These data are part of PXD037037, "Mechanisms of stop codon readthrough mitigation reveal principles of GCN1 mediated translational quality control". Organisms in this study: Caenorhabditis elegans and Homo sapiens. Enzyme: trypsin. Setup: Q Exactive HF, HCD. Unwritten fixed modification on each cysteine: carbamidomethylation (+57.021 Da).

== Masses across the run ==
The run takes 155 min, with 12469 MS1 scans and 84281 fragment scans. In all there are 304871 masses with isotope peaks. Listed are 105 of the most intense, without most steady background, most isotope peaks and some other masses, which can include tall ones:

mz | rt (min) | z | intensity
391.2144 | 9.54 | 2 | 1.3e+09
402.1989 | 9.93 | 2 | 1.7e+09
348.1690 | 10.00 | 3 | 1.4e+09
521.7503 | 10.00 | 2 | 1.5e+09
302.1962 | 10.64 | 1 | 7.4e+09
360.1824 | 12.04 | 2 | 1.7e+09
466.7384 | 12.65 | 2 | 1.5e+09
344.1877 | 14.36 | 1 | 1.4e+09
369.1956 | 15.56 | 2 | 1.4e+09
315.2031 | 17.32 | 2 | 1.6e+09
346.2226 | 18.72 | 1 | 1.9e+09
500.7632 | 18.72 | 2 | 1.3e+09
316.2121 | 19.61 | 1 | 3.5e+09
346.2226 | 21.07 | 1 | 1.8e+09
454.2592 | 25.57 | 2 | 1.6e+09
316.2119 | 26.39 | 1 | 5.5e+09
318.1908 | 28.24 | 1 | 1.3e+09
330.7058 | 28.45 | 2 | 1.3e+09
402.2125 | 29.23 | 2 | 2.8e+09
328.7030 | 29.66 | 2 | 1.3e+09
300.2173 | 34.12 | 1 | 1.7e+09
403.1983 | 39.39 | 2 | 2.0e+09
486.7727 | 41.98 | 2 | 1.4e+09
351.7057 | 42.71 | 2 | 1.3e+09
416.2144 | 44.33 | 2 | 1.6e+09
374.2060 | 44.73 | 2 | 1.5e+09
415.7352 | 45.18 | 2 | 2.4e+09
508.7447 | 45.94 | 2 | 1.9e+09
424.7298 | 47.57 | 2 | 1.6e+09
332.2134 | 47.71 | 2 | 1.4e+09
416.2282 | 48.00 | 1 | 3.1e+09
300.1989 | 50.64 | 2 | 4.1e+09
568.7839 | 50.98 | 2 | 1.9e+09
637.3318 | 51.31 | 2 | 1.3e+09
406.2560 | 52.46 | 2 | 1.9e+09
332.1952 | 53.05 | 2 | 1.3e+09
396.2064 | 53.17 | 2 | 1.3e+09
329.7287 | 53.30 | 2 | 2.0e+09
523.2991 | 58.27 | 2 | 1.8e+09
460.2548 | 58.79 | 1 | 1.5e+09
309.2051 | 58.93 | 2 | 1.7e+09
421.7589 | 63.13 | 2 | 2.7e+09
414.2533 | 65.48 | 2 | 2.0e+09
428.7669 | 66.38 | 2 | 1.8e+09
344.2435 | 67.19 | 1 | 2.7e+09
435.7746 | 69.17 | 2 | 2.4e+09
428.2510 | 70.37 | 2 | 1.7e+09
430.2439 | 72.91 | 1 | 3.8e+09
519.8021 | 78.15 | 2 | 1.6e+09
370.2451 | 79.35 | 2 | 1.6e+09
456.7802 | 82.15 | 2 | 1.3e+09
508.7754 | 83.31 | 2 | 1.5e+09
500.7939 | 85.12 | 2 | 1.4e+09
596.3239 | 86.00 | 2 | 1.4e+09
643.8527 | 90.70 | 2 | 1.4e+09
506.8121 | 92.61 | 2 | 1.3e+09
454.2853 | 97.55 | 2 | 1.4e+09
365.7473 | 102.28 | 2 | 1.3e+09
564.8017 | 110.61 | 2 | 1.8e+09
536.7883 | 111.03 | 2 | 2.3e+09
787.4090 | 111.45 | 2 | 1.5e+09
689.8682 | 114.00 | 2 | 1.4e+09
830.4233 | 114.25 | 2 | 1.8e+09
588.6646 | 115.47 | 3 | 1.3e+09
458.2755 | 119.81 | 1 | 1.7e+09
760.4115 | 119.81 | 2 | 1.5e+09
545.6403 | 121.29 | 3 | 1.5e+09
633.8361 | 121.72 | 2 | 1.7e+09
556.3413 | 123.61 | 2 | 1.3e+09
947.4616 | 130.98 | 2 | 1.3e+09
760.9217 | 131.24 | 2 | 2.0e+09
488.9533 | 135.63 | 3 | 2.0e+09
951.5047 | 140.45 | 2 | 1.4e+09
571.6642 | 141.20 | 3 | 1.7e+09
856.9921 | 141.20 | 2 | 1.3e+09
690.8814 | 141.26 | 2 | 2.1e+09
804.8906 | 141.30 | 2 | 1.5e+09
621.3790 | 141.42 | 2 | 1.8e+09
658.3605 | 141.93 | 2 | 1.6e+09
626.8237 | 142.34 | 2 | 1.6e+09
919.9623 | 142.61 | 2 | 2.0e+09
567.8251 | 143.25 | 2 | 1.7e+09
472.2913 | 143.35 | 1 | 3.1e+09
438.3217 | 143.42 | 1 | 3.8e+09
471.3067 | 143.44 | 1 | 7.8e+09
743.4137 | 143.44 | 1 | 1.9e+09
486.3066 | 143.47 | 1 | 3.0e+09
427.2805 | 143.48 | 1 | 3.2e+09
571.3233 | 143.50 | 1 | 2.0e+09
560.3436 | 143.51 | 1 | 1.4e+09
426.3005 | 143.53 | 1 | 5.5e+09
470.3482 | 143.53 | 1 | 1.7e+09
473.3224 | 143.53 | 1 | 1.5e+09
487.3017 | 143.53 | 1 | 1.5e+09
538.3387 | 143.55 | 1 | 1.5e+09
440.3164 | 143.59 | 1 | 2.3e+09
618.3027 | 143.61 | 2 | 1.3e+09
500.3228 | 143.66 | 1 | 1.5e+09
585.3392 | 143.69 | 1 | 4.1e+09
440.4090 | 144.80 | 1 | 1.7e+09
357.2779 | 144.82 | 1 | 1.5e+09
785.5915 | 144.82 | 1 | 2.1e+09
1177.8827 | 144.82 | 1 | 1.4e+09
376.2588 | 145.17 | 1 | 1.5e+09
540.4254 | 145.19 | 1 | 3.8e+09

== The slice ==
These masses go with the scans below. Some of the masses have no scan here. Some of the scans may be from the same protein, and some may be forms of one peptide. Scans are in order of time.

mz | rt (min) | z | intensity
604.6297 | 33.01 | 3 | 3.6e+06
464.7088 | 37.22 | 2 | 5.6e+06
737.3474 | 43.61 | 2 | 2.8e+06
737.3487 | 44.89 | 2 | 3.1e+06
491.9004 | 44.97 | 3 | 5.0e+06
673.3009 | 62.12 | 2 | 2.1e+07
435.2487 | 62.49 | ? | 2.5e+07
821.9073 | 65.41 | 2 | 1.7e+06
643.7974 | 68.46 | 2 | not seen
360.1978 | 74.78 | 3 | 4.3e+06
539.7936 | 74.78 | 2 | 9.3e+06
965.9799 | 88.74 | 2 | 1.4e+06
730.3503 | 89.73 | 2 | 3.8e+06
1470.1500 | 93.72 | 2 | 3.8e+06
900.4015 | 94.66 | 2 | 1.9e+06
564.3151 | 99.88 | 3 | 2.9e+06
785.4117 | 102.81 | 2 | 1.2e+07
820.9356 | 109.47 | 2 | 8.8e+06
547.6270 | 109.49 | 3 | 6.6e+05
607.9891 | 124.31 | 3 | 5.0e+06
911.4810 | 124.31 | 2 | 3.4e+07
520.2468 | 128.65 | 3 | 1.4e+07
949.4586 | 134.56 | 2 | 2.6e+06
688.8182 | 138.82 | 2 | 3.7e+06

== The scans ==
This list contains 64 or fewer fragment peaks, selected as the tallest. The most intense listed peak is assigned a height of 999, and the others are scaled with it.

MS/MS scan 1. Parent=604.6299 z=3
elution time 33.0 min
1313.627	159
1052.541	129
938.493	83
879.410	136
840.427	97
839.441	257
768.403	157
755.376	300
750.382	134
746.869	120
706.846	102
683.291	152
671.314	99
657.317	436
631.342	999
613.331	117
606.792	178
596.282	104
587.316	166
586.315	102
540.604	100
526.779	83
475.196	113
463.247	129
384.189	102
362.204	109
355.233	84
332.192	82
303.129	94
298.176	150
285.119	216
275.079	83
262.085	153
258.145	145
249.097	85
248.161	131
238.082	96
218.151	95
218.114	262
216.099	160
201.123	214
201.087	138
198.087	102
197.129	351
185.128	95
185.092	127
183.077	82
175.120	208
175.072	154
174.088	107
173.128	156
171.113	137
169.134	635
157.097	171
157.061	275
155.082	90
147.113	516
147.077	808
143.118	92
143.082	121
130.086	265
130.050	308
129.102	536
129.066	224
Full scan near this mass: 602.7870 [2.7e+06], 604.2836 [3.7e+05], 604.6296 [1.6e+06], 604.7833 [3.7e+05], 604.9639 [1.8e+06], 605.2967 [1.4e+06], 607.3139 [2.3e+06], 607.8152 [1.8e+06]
Annotation: no assignments
Proposed sequence: no confident match

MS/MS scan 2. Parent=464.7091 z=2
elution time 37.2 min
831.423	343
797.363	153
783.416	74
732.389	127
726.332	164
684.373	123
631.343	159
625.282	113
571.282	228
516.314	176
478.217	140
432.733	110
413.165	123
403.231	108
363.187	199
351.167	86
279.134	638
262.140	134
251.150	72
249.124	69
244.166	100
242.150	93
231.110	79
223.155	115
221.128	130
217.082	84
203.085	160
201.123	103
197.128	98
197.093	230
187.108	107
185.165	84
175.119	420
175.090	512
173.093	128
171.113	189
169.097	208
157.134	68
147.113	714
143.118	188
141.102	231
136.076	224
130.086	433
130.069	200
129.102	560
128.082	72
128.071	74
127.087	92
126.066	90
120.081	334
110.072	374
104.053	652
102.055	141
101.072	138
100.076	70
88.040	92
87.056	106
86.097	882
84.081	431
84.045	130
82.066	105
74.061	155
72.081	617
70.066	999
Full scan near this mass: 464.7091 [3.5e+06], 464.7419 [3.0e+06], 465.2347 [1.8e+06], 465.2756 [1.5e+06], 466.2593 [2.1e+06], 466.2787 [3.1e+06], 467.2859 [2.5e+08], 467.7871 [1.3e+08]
Annotation: 147.113 = y1+ +K, 262.140 = y2+ +D, 363.187 = y3+ +T, 478.217 = y4+ +D, 625.282 = y5+ +F, 726.332 = y6+ +T, 797.363 = y7+ +A, 203.085 = b2+ +MA, 129.102 = y1-H2O+, 130.086 = y1-NH3+, 175.090 = a2+, 74.061 = imm. T, 84.081 = imm. K-NH3, 88.040 = imm. D, 104.053 = imm. M, 120.081 = imm. F
Proposed sequence: MATFDTDK
Confidence: high
Source protein: Acyl-coenzyme A oxidase acox-1.2 (acox-1.2, O62137)

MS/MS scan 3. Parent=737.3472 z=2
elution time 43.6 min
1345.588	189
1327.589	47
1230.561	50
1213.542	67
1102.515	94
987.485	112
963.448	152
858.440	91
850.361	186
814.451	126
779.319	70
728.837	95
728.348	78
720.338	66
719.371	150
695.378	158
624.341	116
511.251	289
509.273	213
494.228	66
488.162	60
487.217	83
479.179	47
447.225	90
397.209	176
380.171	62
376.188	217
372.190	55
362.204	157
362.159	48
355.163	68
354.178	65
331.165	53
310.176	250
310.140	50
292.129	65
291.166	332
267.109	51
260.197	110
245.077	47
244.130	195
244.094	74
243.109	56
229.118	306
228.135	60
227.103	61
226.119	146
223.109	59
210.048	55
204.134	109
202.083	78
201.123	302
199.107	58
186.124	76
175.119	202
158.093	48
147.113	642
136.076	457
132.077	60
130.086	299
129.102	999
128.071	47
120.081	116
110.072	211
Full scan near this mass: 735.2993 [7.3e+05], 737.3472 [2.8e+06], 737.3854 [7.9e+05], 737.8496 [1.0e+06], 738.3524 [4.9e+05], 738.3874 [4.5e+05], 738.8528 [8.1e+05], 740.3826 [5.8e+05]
Annotation: 147.113 = y1+ +K, 310.176 = y2+ +Y, 397.209 = y3+ +S, 511.251 = y4+ +N, 624.341 = y5+ +I, 695.378 = y6+ +A, 858.440 = y7+ +Y, 987.485 = y8+ +E, 1102.515 = y9+ +D, 1230.561 = y10+ +Q, 1345.588 = y11+ +D, 244.130 = b2+ +KD, 372.190 = b3+ +Q, 487.217 = b4+ +D, 779.319 = b6+ +EY, 850.361 = b7+ +A, 963.448 = b8+ +I, 1327.589 = b11+ +NSY, 129.102 = y1-H2O+, 130.086 = y1-NH3+, 494.228 = y4-NH3+, 1213.542 = y10-NH3+, 226.119 = b2-H2O+, 227.103 = b2-NH3+, 354.178 = b3-H2O+, 355.163 = b3-NH3+, 728.348 = prec-H2O++, 728.837 = prec-NH3++, 202.083 = int NS, 228.135 = int IN, 244.094 = int DQ, 245.077 = int DE, 479.179 = int DEYA, 488.162 = int DQDE, 136.076 = imm. Y
Proposed sequence: KDQDEYAINSYK
Confidence: high
Source protein: Acetyl-CoA acetyltransferase homolog, mitochondrial (kat-1, Q22100)

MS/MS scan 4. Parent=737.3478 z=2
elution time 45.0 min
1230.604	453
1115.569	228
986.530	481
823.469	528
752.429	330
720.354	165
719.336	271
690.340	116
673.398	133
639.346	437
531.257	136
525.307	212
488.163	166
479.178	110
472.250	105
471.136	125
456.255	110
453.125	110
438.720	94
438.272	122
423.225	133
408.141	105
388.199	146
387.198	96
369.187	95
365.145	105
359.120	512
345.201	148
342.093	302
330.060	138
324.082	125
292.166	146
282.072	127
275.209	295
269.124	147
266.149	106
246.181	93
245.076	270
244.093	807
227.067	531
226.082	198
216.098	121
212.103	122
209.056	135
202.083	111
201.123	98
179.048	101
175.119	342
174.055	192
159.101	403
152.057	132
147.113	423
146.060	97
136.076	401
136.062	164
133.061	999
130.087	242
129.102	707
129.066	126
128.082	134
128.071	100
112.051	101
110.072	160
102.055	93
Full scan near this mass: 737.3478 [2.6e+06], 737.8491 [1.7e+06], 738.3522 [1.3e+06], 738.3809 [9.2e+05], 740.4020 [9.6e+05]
Annotation: 147.113 = y1+ +K, 275.209 = y2+ +K, 438.272 = y3+ +Y, 525.307 = y4+ +S, 639.346 = y5+ +N, 752.429 = y6+ +I, 823.469 = y7+ +A, 986.530 = y8+ +Y, 1115.569 = y9+ +E, 1230.604 = y10+ +D, 244.093 = b2+ +DQ, 359.120 = b3+ +D, 488.163 = b4+ +E, 129.102 = y1-H2O+, 130.087 = y1-NH3+, 226.082 = b2-H2O+, 227.067 = b2-NH3+, 342.093 = b3-NH3+, 471.136 = b4-NH3+, 216.098 = a2+, 202.083 = int NS, 245.076 = int DE, 292.166 = int YK, 365.145 = int NSY, 408.141 = int DEY, 479.178 = int DEYA, 102.055 = imm. E, 136.076 = imm. Y
Proposed sequence: DQDEYAINSYKK
Confidence: high
Source protein: Acetyl-CoA acetyltransferase homolog, mitochondrial (kat-1, Q22100)

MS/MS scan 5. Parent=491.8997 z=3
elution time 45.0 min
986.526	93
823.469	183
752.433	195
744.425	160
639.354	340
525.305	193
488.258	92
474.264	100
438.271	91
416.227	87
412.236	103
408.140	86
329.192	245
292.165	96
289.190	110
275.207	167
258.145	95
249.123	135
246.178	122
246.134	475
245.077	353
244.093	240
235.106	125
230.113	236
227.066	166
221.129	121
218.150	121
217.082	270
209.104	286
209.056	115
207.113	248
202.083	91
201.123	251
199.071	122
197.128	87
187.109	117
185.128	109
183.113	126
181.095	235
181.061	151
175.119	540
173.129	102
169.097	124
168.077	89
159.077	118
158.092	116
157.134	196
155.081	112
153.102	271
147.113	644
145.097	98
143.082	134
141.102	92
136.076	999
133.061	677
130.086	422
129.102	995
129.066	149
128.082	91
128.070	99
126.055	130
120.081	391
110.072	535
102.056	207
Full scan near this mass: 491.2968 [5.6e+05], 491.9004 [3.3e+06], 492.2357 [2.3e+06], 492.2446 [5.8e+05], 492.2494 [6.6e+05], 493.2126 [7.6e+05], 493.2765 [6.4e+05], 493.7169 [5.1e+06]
Same neutral mass as scan 4, in a different charge state and at about the same time. Recurring here: that scan's y1+, y2+, y3+, y4+, y5+, y6+, y7+ and y8+.
Annotation: 147.113 = y1+ +K, 275.207 = y2+ +K, 438.271 = y3+ +Y, 525.305 = y4+ +S, 639.354 = y5+ +N, 752.433 = y6+ +I, 823.469 = y7+ +A, 412.236 = y7++, 986.526 = y8+ +Y, 244.093 = b2+ +DQ, 129.102 = y1-H2O+, 130.086 = y1-NH3+, 227.066 = b2-NH3+, 408.140 = int DEY, 102.056 = imm. E, 136.076 = imm. Y
Proposed sequence: DQDEYAINSYKK
Confidence: high
Source protein: Acetyl-CoA acetyltransferase homolog, mitochondrial (kat-1, Q22100)

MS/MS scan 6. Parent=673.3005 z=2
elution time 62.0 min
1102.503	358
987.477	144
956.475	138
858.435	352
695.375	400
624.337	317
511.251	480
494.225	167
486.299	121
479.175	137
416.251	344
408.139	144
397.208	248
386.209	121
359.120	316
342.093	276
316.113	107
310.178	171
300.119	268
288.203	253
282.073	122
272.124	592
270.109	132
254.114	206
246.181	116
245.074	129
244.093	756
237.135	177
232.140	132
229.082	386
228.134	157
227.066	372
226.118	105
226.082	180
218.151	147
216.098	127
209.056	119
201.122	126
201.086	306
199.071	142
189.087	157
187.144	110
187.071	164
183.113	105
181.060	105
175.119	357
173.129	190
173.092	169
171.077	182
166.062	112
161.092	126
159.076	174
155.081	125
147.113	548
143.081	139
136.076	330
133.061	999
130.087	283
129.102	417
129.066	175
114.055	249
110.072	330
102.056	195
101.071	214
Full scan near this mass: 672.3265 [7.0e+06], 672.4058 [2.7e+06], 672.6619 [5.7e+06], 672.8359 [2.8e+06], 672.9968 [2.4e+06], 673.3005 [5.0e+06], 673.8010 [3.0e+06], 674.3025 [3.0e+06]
Compared with scan 5, this peptide measures about 128.09 Da lighter. Shared peaks include scan 5's b2+ and y1+. Shifted by that mass: that scan's y3+ to 310.178 (y2+ here), y4+ to 397.208 (y3+ here), y5+ to 511.251 (y4+ here), y6+ to 624.337 (y5+ here), y7+ to 695.375 (y6+ here).
Annotation: 147.113 = y1+ +K, 310.178 = y2+ +Y, 397.208 = y3+ +S, 511.251 = y4+ +N, 624.337 = y5+ +I, 695.375 = y6+ +A, 858.435 = y7+ +Y, 987.477 = y8+ +E, 1102.503 = y9+ +D, 244.093 = b2+ +DQ, 359.120 = b3+ +D, 129.102 = y1-H2O+, 130.087 = y1-NH3+, 494.225 = y4-NH3+, 226.082 = b2-H2O+, 227.066 = b2-NH3+, 342.093 = b3-NH3+, 216.098 = a2+, 408.139 = int DEY, 479.175 = int DEYA, 101.071 = imm. Q, 102.056 = imm. E, 136.076 = imm. Y
Proposed sequence: DQDEYAINSYK
Confidence: high
Source protein: Acetyl-CoA acetyltransferase homolog, mitochondrial (kat-1, Q22100)

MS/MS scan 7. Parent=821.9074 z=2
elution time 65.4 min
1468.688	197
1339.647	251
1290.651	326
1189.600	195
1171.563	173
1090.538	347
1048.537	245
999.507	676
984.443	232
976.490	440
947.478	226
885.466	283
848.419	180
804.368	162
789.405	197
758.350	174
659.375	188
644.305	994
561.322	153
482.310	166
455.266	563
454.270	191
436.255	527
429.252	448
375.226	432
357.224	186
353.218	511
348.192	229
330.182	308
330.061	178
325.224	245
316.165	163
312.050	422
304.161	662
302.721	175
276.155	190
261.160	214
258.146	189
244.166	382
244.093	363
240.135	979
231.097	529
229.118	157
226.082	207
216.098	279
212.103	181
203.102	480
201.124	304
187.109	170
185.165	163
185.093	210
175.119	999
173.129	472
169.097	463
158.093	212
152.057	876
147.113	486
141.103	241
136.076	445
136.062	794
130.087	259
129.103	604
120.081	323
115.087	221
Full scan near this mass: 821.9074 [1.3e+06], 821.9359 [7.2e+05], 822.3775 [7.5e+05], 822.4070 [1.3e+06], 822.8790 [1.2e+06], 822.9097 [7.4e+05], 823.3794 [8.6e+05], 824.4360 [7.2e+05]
Annotation: 175.119 = y1+ +R, 304.161 = y2+ +E, 659.375 = y5+ +LLE, 885.466 = y7+ +PE, 999.507 = y8+ +N, 1171.563 = y10+ +GD, 201.124 = b2+ +SI, 357.224 = b3+ +R, 644.305 = b6+ +DGD, 758.350 = b7+ +N, 984.443 = b9+ +PE, 1339.647 = b12+ +LLE, 1468.688 = b13+ +E, 158.093 = y1-NH3+, 173.129 = a2+
Proposed sequence: SIRDGDNPELLEER
Confidence: high
Source protein: Acyl-coenzyme A oxidase acox-1.2 (acox-1.2, O62137)

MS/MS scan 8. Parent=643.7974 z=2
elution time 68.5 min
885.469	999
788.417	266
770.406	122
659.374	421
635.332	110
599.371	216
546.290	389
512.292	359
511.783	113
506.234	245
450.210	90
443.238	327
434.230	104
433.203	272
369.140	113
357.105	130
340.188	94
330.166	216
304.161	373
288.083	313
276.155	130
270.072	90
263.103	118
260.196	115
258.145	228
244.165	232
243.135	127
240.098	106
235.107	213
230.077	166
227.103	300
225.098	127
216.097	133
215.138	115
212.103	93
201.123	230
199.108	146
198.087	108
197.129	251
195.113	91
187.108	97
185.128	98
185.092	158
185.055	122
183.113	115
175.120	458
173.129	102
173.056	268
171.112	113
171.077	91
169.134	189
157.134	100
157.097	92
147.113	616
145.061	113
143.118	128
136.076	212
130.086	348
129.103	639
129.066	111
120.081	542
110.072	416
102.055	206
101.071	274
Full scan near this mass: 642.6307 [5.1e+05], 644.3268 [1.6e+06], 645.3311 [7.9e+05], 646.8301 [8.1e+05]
Compared with scan 7, the neutral mass is about 356.22 Da lighter. Shared peaks include scan 7's y1+, y2+, y5+ and y7+. Moved by the same mass: that scan's b6+ to 288.083 (b3+ here).
Annotation: 175.120 = y1+ +R, 304.161 = y2+ +E, 433.203 = y3+ +E, 546.290 = y4+ +L, 659.374 = y5+ +L, 788.417 = y6+ +E, 885.469 = y7+ +P, 443.238 = y7++, 173.056 = b2+ +DG, 288.083 = b3+ +D, 770.406 = y6-H2O+, 434.230 = y7-H2O++, 270.072 = b3-H2O+, 145.061 = a2+, 340.188 = int PEL, 102.055 = imm. E
Proposed sequence: DGDNPELLEER
Confidence: high
Source protein: Acyl-coenzyme A oxidase acox-1.2 (acox-1.2, O62137)

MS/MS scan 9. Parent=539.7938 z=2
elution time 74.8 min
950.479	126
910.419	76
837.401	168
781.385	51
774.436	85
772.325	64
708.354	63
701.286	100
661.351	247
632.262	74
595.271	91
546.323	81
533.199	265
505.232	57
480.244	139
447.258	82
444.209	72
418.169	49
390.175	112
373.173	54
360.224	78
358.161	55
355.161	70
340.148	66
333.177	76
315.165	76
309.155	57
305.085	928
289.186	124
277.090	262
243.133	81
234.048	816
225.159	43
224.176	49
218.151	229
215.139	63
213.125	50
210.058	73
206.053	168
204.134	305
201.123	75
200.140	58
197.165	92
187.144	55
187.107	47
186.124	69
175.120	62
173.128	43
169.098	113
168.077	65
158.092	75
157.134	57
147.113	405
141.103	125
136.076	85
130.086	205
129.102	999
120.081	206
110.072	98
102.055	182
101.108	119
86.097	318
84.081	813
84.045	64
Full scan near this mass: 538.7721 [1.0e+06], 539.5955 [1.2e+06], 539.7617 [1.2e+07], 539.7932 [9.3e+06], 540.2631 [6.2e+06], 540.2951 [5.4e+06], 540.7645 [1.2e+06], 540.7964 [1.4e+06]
Annotation: 147.113 = y1+ +K, 204.134 = y2+ +G, 333.177 = y3+ +E, 480.244 = y4+ +F, 595.271 = y5+ +D, 708.354 = y6+ +I, 837.401 = y7+ +E, 950.479 = y8+ +L, 129.102 = y1-H2O+, 130.086 = y1-NH3+, 186.124 = y2-H2O+, 187.107 = y2-NH3+, 315.165 = y3-H2O+, 224.176 = b2-H2O+, 225.159 = b2-NH3+, 101.108 = a1+, 340.148 = int EID-H2O, 358.161 = int EID, 505.232 = int EIDF, 84.045 = imm. E-H2O, 84.081 = imm. K-NH3, 86.097 = imm. L/I, 102.055 = imm. E, 120.081 = imm. F
Proposed sequence: KLEIDFEGK
Confidence: high
Source protein: Lipoprotein (CELE_Y43F8A.2, Q9U2G6)

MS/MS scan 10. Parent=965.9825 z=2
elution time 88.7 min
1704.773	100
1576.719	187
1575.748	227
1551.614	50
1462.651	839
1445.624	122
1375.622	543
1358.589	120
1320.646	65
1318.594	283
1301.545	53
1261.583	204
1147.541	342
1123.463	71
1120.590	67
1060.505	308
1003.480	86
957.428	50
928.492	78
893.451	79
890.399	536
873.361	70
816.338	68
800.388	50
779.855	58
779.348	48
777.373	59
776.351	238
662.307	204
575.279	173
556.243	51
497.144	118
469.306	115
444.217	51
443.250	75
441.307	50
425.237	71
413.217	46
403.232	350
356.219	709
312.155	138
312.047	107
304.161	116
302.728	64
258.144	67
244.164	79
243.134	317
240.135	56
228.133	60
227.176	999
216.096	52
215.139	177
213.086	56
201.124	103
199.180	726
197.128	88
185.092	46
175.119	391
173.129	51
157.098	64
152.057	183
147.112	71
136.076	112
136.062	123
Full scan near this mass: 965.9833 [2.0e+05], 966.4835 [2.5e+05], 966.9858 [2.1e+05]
Annotation: 175.119 = y1+ +R, 304.161 = y2+ +E, 403.232 = y3+ +V, 575.279 = y5+ +GD, 662.307 = y6+ +S, 776.351 = y7+ +N, 890.399 = y8+ +N, 1003.480 = y9+ +I, 1060.505 = y10+ +G, 1147.541 = y11+ +S, 1261.583 = y12+ +N, 1318.594 = y13+ +G, 1375.622 = y14+ +G, 1462.651 = y15+ +S, 1575.748 = y16+ +L, 1704.773 = y17+ +E, 227.176 = b2+ +IL, 356.219 = b3+ +E, 469.306 = b4+ +L, 873.361 = y8-NH3+, 1358.589 = y14-NH3+, 1445.624 = y15-NH3+, 779.855 = y16-NH3++, 199.180 = a2+, 441.307 = a4+, 173.129 = int LS-CO, 201.124 = int LS, 215.139 = int LE-CO, 228.133 = int IN, 240.135 = int LSG-H2O, 243.134 = int LE, 258.144 = int LSG, 443.250 = int LELS
Proposed sequence: ILELSGGNSGINNSGDVER
Confidence: high
Source protein: CID domain-containing protein (nrd-1, O01864)

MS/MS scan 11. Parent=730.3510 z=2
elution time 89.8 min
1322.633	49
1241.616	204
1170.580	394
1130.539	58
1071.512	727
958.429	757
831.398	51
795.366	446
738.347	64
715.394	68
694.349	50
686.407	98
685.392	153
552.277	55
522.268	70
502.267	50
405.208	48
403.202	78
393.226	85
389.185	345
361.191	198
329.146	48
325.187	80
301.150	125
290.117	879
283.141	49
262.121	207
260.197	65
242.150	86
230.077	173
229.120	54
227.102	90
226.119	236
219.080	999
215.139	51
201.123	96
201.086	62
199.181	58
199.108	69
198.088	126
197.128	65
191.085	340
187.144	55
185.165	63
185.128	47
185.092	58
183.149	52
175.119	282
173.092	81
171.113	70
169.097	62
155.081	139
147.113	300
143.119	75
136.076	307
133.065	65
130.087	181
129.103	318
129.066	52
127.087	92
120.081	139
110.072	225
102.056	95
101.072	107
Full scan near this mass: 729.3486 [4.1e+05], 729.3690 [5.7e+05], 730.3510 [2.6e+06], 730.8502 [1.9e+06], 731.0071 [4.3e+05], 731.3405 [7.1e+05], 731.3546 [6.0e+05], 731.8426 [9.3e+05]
Annotation: 175.119 = y1+ +R, 393.226 = y3+ +FA, 522.268 = y4+ +E, 738.347 = y6+ +SE, 795.366 = y7+ +G, 958.429 = y8+ +Y, 1071.512 = y9+ +I, 1170.580 = y10+ +V, 1241.616 = y11+ +A, 219.080 = b2+ +M(ox)A, 290.117 = b3+ +A, 389.185 = b4+ +V, 502.267 = b5+ +I, 155.081 = b2-CH4SO+, 226.119 = b3-CH4SO+, 325.187 = b4-CH4SO+, 191.085 = a2+, 262.121 = a3+, 361.191 = a4+, 143.119 = int AV-CO, 171.113 = int AV, 242.150 = int AAV, 102.056 = imm. E, 120.081 = imm. F, 136.076 = imm. Y
Proposed sequence: M(ox)AAVIYGSEEFAR
Confidence: high
Source protein: Acyl-coenzyme A oxidase acox-1.2 (acox-1.2, O62137)

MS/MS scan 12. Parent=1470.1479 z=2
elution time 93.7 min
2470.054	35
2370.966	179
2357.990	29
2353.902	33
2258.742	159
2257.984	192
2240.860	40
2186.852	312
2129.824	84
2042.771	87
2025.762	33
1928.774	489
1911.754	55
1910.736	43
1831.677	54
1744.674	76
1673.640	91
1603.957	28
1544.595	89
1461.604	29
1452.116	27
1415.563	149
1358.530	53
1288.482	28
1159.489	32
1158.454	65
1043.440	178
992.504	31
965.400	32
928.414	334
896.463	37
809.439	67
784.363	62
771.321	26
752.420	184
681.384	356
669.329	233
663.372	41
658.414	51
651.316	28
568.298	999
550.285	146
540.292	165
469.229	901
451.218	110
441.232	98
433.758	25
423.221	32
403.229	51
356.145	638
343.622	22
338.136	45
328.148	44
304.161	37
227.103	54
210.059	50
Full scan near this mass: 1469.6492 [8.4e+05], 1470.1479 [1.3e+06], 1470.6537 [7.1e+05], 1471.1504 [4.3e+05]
Annotation: no assignments
Proposed sequence: no confident match

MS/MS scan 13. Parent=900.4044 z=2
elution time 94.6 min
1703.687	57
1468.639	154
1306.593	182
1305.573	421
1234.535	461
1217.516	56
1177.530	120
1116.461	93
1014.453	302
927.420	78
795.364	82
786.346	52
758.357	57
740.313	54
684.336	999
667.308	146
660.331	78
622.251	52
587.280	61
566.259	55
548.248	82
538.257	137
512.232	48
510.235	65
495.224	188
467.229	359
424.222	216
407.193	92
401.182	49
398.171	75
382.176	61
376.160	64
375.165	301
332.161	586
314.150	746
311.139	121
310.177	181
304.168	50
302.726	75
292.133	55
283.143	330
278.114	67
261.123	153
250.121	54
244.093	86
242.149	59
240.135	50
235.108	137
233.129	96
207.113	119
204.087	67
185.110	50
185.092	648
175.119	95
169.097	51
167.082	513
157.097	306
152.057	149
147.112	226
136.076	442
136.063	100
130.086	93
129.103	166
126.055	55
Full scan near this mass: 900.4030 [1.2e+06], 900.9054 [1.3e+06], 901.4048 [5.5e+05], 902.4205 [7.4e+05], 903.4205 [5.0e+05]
Annotation: 147.112 = y1+ +K, 310.177 = y2+ +Y, 424.222 = y3+ +N, 587.280 = y4+ +Y, 684.336 = y5+ +P, 927.420 = y7+ +NE, 1014.453 = y8+ +S, 1234.535 = y10+ +GY, 1305.573 = y11+ +A, 1468.639 = y12+ +Y, 185.092 = b2+ +PS, 332.161 = b3+ +F, 495.224 = b4+ +Y, 566.259 = b5+ +A, 786.346 = b7+ +GY, 1116.461 = b10+ +SNE, 129.103 = y1-H2O+, 130.086 = y1-NH3+, 407.193 = y3-NH3+, 667.308 = y5-NH3+, 795.364 = y6-H2O+, 1217.516 = y10-NH3+, 167.082 = b2-H2O+, 314.150 = b3-H2O+, 548.248 = b5-H2O+, 157.097 = a2+, 304.168 = a3+, 467.229 = a4+, 758.357 = a7+, 207.113 = int SF-CO, 233.129 = int PY-CO, 235.108 = int SF, 244.093 = int NE, 250.121 = int YN-CO, 261.123 = int PY, 278.114 = int YN, 283.143 = int FY-CO, 311.139 = int FY, 375.165 = int PYN, 382.176 = int FYA, 398.171 = int SFY, 136.076 = imm. Y
Proposed sequence: PSFYAGYSNEPYNYK
Confidence: high
Source protein: Lipoprotein (CELE_Y43F8A.2, Q9U2G6)

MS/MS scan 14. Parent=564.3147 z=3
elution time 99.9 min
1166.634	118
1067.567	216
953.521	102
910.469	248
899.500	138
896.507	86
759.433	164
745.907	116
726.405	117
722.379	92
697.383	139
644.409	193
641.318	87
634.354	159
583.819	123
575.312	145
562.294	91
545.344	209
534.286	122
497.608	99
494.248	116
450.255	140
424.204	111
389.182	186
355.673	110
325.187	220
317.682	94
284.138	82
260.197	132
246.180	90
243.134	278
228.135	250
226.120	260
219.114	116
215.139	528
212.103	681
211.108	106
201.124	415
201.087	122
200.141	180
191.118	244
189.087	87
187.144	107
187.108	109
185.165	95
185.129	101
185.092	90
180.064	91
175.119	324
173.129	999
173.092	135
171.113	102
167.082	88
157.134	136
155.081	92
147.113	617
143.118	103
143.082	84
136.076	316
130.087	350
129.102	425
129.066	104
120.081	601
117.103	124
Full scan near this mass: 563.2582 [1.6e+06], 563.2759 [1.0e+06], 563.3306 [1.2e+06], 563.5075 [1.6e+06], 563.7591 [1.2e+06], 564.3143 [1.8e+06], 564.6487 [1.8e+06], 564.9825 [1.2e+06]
Annotation: 175.119 = y1+ +R, 545.344 = y5+, 644.409 = y6+ +V, 759.433 = y7+ +D, 896.507 = y8+ +H, 953.521 = y9+ +G, 1067.567 = y10+ +N, 534.286 = y10++, 1166.634 = y11+ +V, 583.819 = y11++, 697.383 = y13++ +NI, 745.907 = y14++ +P, 497.608 = y14+++, 201.124 = b2+ +TV, 575.312 = y11-NH3++, 173.129 = a2+, 325.187 = int PNI
Proposed sequence: TVPNIVNGHDVGVLTR
Confidence: high
Source protein: Intestinal acid phosphatase (pho-1, Q19076)

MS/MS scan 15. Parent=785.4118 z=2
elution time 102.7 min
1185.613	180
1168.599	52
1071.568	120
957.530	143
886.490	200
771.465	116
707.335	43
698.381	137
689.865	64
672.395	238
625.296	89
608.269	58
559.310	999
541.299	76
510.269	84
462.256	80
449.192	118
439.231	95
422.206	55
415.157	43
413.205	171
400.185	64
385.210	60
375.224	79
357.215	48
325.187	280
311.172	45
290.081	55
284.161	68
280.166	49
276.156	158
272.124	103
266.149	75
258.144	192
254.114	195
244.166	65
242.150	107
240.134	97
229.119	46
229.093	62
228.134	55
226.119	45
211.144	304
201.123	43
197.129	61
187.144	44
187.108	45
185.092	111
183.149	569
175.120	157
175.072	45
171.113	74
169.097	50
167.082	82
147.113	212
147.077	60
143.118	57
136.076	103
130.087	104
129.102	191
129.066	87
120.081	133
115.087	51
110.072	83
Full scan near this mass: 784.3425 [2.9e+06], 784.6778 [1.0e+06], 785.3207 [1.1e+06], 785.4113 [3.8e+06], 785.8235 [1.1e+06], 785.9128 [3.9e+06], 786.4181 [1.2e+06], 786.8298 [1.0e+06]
Annotation: 147.113 = y1+ +K, 276.156 = y2+ +E, 375.224 = y3+ +V, 462.256 = y4+ +S, 559.310 = y5+ +P, 672.395 = y6+ +L, 771.465 = y7+ +V, 886.490 = y8+ +D, 957.530 = y9+ +A, 1071.568 = y10+ +N, 1185.613 = y11+ +N, 698.381 = y13++ +PL, 175.072 = b2+ +SS, 272.124 = b3+ +P, 385.210 = b4+ +L, 129.102 = y1-H2O+, 130.087 = y1-NH3+, 258.144 = y2-H2O+, 357.215 = y3-H2O+, 541.299 = y5-H2O+, 689.865 = y13-NH3++, 254.114 = b3-H2O+, 147.077 = a2+, 167.082 = int SP-H2O, 169.097 = int SV-H2O, 183.149 = int PL-CO, 185.092 = int SP, 187.108 = int SV, 201.123 = int VE-CO, 211.144 = int PL, 228.134 = int LN, 229.093 = int NN, 229.119 = int VE, 266.149 = int PSV-H2O, 284.161 = int PSV, 325.187 = int PLN, 400.185 = int NADV, 413.205 = int PSVE, 415.157 = int NNAD, 439.231 = int PLNN, 510.269 = int PLNNA, 625.296 = int PLNNAD
Proposed sequence: SSPLNNADVLPSVEK
Confidence: high
Source protein: Acyl-coenzyme A oxidase acox-1.2 (acox-1.2, O62137)

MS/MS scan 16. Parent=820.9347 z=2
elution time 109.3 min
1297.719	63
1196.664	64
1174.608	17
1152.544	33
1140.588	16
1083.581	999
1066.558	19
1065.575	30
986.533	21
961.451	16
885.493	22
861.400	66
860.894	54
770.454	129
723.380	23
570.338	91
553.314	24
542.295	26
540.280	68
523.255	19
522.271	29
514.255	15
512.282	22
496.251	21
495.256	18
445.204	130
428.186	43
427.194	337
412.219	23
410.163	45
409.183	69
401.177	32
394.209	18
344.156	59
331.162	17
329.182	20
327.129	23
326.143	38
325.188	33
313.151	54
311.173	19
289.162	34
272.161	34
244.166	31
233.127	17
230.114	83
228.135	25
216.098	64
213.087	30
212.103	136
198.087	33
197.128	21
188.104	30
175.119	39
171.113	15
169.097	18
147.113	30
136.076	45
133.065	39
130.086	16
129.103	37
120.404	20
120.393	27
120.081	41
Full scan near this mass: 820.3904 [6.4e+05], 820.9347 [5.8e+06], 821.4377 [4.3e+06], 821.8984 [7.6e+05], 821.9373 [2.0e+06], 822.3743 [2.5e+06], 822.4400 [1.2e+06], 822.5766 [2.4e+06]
Annotation: 175.119 = y1+ +R, 289.162 = y3+ +GG, 570.338 = y6+ +PAL, 770.454 = y8+ +SL, 986.533 = y10+ +TD, 1083.581 = y11+ +P, 542.295 = y11++, 1196.664 = y12+ +I, 1297.719 = y13+ +T, 216.098 = b2+ +NT, 344.156 = b3+ +Q, 445.204 = b4+ +T, 553.314 = y6-NH3+, 1065.575 = y11-H2O+, 1066.558 = y11-NH3+, 198.087 = b2-H2O+, 326.143 = b3-H2O+, 327.129 = b3-NH3+, 427.194 = b4-H2O+, 540.280 = b5-H2O+, 188.104 = a2+, 169.097 = int PA, 171.113 = int LG, 212.103 = int TQ-H2O, 228.135 = int LGG, 230.114 = int TQ, 313.151 = int TQT-H2O, 331.162 = int TQT, 514.255 = int PTDSL
Proposed sequence: NTQTIPTDSLPALGGR
Confidence: high
Source protein: Lipoprotein (CELE_Y43F8A.2, Q9U2G6)

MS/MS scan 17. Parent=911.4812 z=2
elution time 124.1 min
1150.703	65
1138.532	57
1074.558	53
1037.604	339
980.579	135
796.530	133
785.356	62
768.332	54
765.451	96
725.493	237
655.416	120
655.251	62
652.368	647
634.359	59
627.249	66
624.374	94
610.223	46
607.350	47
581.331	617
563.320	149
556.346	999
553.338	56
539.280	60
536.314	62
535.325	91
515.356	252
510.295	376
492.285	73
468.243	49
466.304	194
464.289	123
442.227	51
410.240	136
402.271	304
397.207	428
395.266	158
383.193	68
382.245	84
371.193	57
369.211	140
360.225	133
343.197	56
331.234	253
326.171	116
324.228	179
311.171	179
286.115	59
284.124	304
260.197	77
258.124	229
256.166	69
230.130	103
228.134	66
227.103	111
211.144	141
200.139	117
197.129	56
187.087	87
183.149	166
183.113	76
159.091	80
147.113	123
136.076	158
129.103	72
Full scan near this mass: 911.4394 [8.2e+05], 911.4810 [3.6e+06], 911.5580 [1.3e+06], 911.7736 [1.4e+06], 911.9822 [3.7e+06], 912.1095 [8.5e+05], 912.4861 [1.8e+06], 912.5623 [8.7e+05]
Annotation: 147.113 = y1+ +K, 360.225 = y3+ +NV, 556.346 = y5+ +PV, 655.416 = y6+ +V, 980.579 = y9+ +PEV, 1037.604 = y10+ +G, 258.124 = b2+ +AW, 785.356 = b7+, 129.103 = y1-H2O+, 343.197 = y3-NH3+, 510.295 = y10-H2O++, 652.368 = y13-H2O++, 655.251 = b6-NH3+, 768.332 = b7-NH3+, 230.130 = a2+, 284.124 = int GPE, 286.115 = int NGN, 311.171 = int PVN, 326.171 = int PEV, 383.193 = int GPEV, 395.266 = int VVPV, 397.207 = int IGPE, 410.240 = int VPVN, 159.091 = imm. W
Proposed sequence: AWENGNIGPEVVPVNVK
Confidence: high
Source protein: Acetyl-CoA acetyltransferase homolog, mitochondrial (kat-1, Q22100)

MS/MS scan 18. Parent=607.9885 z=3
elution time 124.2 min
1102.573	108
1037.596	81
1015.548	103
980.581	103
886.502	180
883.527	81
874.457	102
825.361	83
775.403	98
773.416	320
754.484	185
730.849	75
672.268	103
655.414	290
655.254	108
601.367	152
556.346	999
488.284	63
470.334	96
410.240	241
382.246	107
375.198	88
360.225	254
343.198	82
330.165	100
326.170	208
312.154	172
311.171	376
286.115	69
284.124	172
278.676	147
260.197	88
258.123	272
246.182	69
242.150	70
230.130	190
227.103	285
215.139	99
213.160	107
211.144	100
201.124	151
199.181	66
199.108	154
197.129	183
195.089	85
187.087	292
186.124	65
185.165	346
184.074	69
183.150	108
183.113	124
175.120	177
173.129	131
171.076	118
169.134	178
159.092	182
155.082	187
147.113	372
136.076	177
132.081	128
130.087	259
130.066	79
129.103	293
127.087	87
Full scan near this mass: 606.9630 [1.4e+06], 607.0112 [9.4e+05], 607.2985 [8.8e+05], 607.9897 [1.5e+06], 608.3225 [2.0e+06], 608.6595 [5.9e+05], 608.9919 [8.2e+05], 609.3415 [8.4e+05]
Same neutral mass as scan 17, in a different charge state and at about the same time. Shared peaks include that scan's b2+, y1+, y3+, y5+, y6+, y9+ and y10+.
Annotation: 147.113 = y1+ +K, 246.182 = y2+ +V, 360.225 = y3+ +N, 556.346 = y5+ +PV, 278.676 = y5++, 655.414 = y6+ +V, 754.484 = y7+ +V, 883.527 = y8+ +E, 980.581 = y9+ +P, 1037.596 = y10+ +G, 258.123 = b2+ +AW, 672.268 = b6+, 129.103 = y1-H2O+, 130.087 = y1-NH3+, 343.198 = y3-NH3+, 655.254 = b6-NH3+, 825.361 = b8-NH3+, 230.130 = a2+, 284.124 = int GPE, 286.115 = int NGN, 311.171 = int PVN, 326.170 = int PEV, 410.240 = int VPVN, 159.092 = imm. W
Proposed sequence: AWENGNIGPEVVPVNVK
Confidence: high
Source protein: Acetyl-CoA acetyltransferase homolog, mitochondrial (kat-1, Q22100)
Further peaks fit a co-eluting peptide: LSELGDLLAER (2+, m/z 608.33): 175.120 = y1+, 201.124 = b2+, 330.165 = b3+, 375.198 = y3+, 488.284 = y4+, 601.367 = y5+, 773.416 = y7+, 886.502 = y8+, 1015.548 = y9+, 1102.573 = y10+

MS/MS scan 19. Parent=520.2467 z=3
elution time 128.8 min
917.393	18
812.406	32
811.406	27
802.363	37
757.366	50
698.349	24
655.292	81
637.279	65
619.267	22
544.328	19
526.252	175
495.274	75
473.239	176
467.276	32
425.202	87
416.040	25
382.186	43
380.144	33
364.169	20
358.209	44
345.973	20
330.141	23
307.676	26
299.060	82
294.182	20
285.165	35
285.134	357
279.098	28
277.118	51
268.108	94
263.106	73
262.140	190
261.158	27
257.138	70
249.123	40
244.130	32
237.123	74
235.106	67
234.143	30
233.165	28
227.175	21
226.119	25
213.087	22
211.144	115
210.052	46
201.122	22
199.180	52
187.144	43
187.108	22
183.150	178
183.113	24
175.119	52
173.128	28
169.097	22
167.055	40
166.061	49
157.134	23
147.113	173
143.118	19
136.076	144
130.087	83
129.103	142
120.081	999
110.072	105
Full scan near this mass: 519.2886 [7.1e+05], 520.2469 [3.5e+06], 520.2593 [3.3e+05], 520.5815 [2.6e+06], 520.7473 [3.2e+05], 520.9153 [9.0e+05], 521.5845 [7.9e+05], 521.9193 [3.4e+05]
Annotation: 147.113 = y1+ +K, 262.140 = y2+ +D, 425.202 = y3+ +Y, 526.252 = y4+ +T, 655.292 = y5+ +E, 802.363 = y6+ +F, 917.393 = y7+ +D, 285.134 = b2+ +FH, 382.186 = b3+ +P, 495.274 = b4+ +I, 757.366 = b6+ +FD, 129.103 = y1-H2O+, 130.087 = y1-NH3+, 244.130 = y2-H2O+, 637.279 = y5-H2O+, 257.138 = a2+, 467.276 = a4+, 183.150 = int PI-CO, 211.144 = int PI, 233.165 = int IF-CO, 249.123 = int FE-CO, 261.158 = int IF, 277.118 = int FE, 279.098 = int YD, 380.144 = int TYD, 473.239 = int PIFD, 110.072 = imm. H, 120.081 = imm. F, 136.076 = imm. Y
Proposed sequence: FHPIFDFETYDK
Confidence: high
Source protein: Lipoprotein (CELE_Y43F8A.2, Q9U2G6)

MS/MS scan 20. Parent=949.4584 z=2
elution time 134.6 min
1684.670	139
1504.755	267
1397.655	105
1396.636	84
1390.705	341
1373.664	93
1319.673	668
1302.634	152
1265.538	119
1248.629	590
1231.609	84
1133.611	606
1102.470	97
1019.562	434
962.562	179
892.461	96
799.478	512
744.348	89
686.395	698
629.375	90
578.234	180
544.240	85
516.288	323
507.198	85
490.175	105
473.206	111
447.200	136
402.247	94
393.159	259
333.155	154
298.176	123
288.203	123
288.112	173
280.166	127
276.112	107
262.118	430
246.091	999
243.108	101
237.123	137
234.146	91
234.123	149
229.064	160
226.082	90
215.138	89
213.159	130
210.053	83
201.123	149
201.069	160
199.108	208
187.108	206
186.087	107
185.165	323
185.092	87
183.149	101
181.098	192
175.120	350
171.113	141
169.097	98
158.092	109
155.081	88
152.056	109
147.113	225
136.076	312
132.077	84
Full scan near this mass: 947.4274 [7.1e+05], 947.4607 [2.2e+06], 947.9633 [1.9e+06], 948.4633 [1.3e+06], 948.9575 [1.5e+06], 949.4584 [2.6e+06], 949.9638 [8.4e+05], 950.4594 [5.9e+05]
Annotation: 175.120 = y1+ +R, 288.203 = y2+ +L, 402.247 = y3+ +N, 516.288 = y4+ +N, 629.375 = y5+ +L, 686.395 = y6+ +G, 799.478 = y7+ +L, 1019.562 = y9+ +GY, 1133.611 = y10+ +N, 1248.629 = y11+ +D, 1319.673 = y12+ +A, 1390.705 = y13+ +A, 1504.755 = y14+ +N, 246.091 = b2+ +MN, 393.159 = b3+ +F, 507.198 = b4+ +N, 578.234 = b5+ +A, 158.092 = y1-NH3+, 1231.609 = y11-NH3+, 1302.634 = y12-NH3+, 1373.664 = y13-NH3+, 229.064 = b2-NH3+, 490.175 = b4-NH3+, 171.113 = int LG, 186.087 = int NA, 234.123 = int NF-CO, 262.118 = int NF, 333.155 = int FNA, 447.200 = int NFNA, 136.076 = imm. Y
Proposed sequence: MNFNAADNGYLGLNNLR isolated at M+1
Confidence: high
Source protein: Acyl-coenzyme A oxidase acox-1.2 (acox-1.2, O62137)

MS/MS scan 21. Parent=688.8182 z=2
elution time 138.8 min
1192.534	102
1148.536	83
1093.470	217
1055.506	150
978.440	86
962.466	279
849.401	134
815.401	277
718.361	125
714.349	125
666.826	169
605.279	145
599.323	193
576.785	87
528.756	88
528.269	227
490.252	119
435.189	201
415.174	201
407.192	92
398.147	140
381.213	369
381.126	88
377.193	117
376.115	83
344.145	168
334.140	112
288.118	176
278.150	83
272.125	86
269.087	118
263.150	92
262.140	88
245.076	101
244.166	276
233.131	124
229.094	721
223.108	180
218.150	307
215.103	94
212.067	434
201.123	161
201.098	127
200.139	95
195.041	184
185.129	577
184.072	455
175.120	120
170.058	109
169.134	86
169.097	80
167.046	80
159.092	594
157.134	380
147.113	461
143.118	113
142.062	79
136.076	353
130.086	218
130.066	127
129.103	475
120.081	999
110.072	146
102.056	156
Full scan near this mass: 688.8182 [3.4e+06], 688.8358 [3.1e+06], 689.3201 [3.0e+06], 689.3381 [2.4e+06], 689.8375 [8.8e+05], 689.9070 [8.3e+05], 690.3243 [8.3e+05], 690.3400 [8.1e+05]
Annotation: 147.113 = y1+ +K, 218.150 = y2+ +A, 381.213 = y3+ +Y, 599.323 = y5+ +AF, 714.349 = y6+ +D, 815.401 = y7+ +T, 962.466 = y8+ +F, 1148.536 = y9+ +W, 229.094 = b2+ +NN, 415.174 = b3+ +W, 129.103 = y1-H2O+, 130.086 = y1-NH3+, 200.139 = y2-H2O+, 201.123 = y2-NH3+, 212.067 = b2-NH3+, 398.147 = b3-NH3+, 201.098 = a2+, 288.118 = int TDA, 334.140 = int DAF, 435.189 = int FTDA, 120.081 = imm. F, 136.076 = imm. Y, 159.092 = imm. W
Proposed sequence: NNWFTDAFYAK
Confidence: high
Source protein: Intestinal acid phosphatase (pho-1, Q19076)
Further peaks fit a co-eluting peptide: LAVDEMIDDLDK (2+, m/z 688.84): 185.129 = b2+, 262.140 = y2+, 490.252 = y4+, 528.269 = b5+, 605.279 = y5+, 718.361 = y6+, 849.401 = y7+, 1093.470 = y9+

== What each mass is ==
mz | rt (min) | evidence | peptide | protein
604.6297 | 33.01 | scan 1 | not assigned | -
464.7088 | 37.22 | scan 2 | MATFDTDK | acox-1.2
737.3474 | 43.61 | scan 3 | KDQDEYAINSYK | kat-1
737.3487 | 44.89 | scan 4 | DQDEYAINSYKK | kat-1
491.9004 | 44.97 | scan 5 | DQDEYAINSYKK | kat-1
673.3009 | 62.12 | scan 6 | DQDEYAINSYK | kat-1
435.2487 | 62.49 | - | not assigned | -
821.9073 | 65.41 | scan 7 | SIRDGDNPELLEER | acox-1.2
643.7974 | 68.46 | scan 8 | DGDNPELLEER | acox-1.2
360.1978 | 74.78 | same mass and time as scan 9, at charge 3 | KLEIDFEGK | Lipoprotein (Q9U2G6)
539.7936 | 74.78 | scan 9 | KLEIDFEGK | Lipoprotein (Q9U2G6)
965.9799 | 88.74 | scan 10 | ILELSGGNSGINNSGDVER | nrd-1
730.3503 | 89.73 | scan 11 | M(ox)AAVIYGSEEFAR | acox-1.2
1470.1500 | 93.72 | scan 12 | not assigned | -
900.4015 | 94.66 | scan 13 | PSFYAGYSNEPYNYK | Lipoprotein (Q9U2G6)
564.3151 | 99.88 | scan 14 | TVPNIVNGHDVGVLTR | pho-1
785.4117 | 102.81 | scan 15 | SSPLNNADVLPSVEK | acox-1.2
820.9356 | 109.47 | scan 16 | NTQTIPTDSLPALGGR | Lipoprotein (Q9U2G6)
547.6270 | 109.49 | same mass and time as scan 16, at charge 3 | NTQTIPTDSLPALGGR | Lipoprotein (Q9U2G6)
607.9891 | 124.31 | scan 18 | AWENGNIGPEVVPVNVK | kat-1
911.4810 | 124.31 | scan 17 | AWENGNIGPEVVPVNVK | kat-1
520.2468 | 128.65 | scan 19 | FHPIFDFETYDK | Lipoprotein (Q9U2G6)
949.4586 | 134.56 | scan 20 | MNFNAADNGYLGLNNLR isolated at M+1 | acox-1.2
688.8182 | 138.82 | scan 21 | NNWFTDAFYAK | pho-1

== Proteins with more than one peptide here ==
- Scans 2, 7, 8, 11, 15 and 20: 6 peptides of Acyl-coenzyme A oxidase acox-1.2 (acox-1.2, O62137). These scans cover residues 5-18, 20-40, 241-257 and 636-650 of its 661 residues.
- Scans 3, 4, 5, 6, 17 and 18: 4 peptides of Acetyl-CoA acetyltransferase homolog, mitochondrial (kat-1, Q22100). These scans cover residues 191-203 and 207-223 of its 407 residues.
- Scans 9, 13, 16 and 19: 4 peptides of Lipoprotein (CELE_Y43F8A.2, Q9U2G6). These scans cover residues 210-218, 238-249, 264-279 and 473-487 of its 502 residues.
- Scans 14 and 21: 2 peptides of Intestinal acid phosphatase (pho-1, Q19076). These scans cover residues 234-244 and 262-277 of its 449 residues.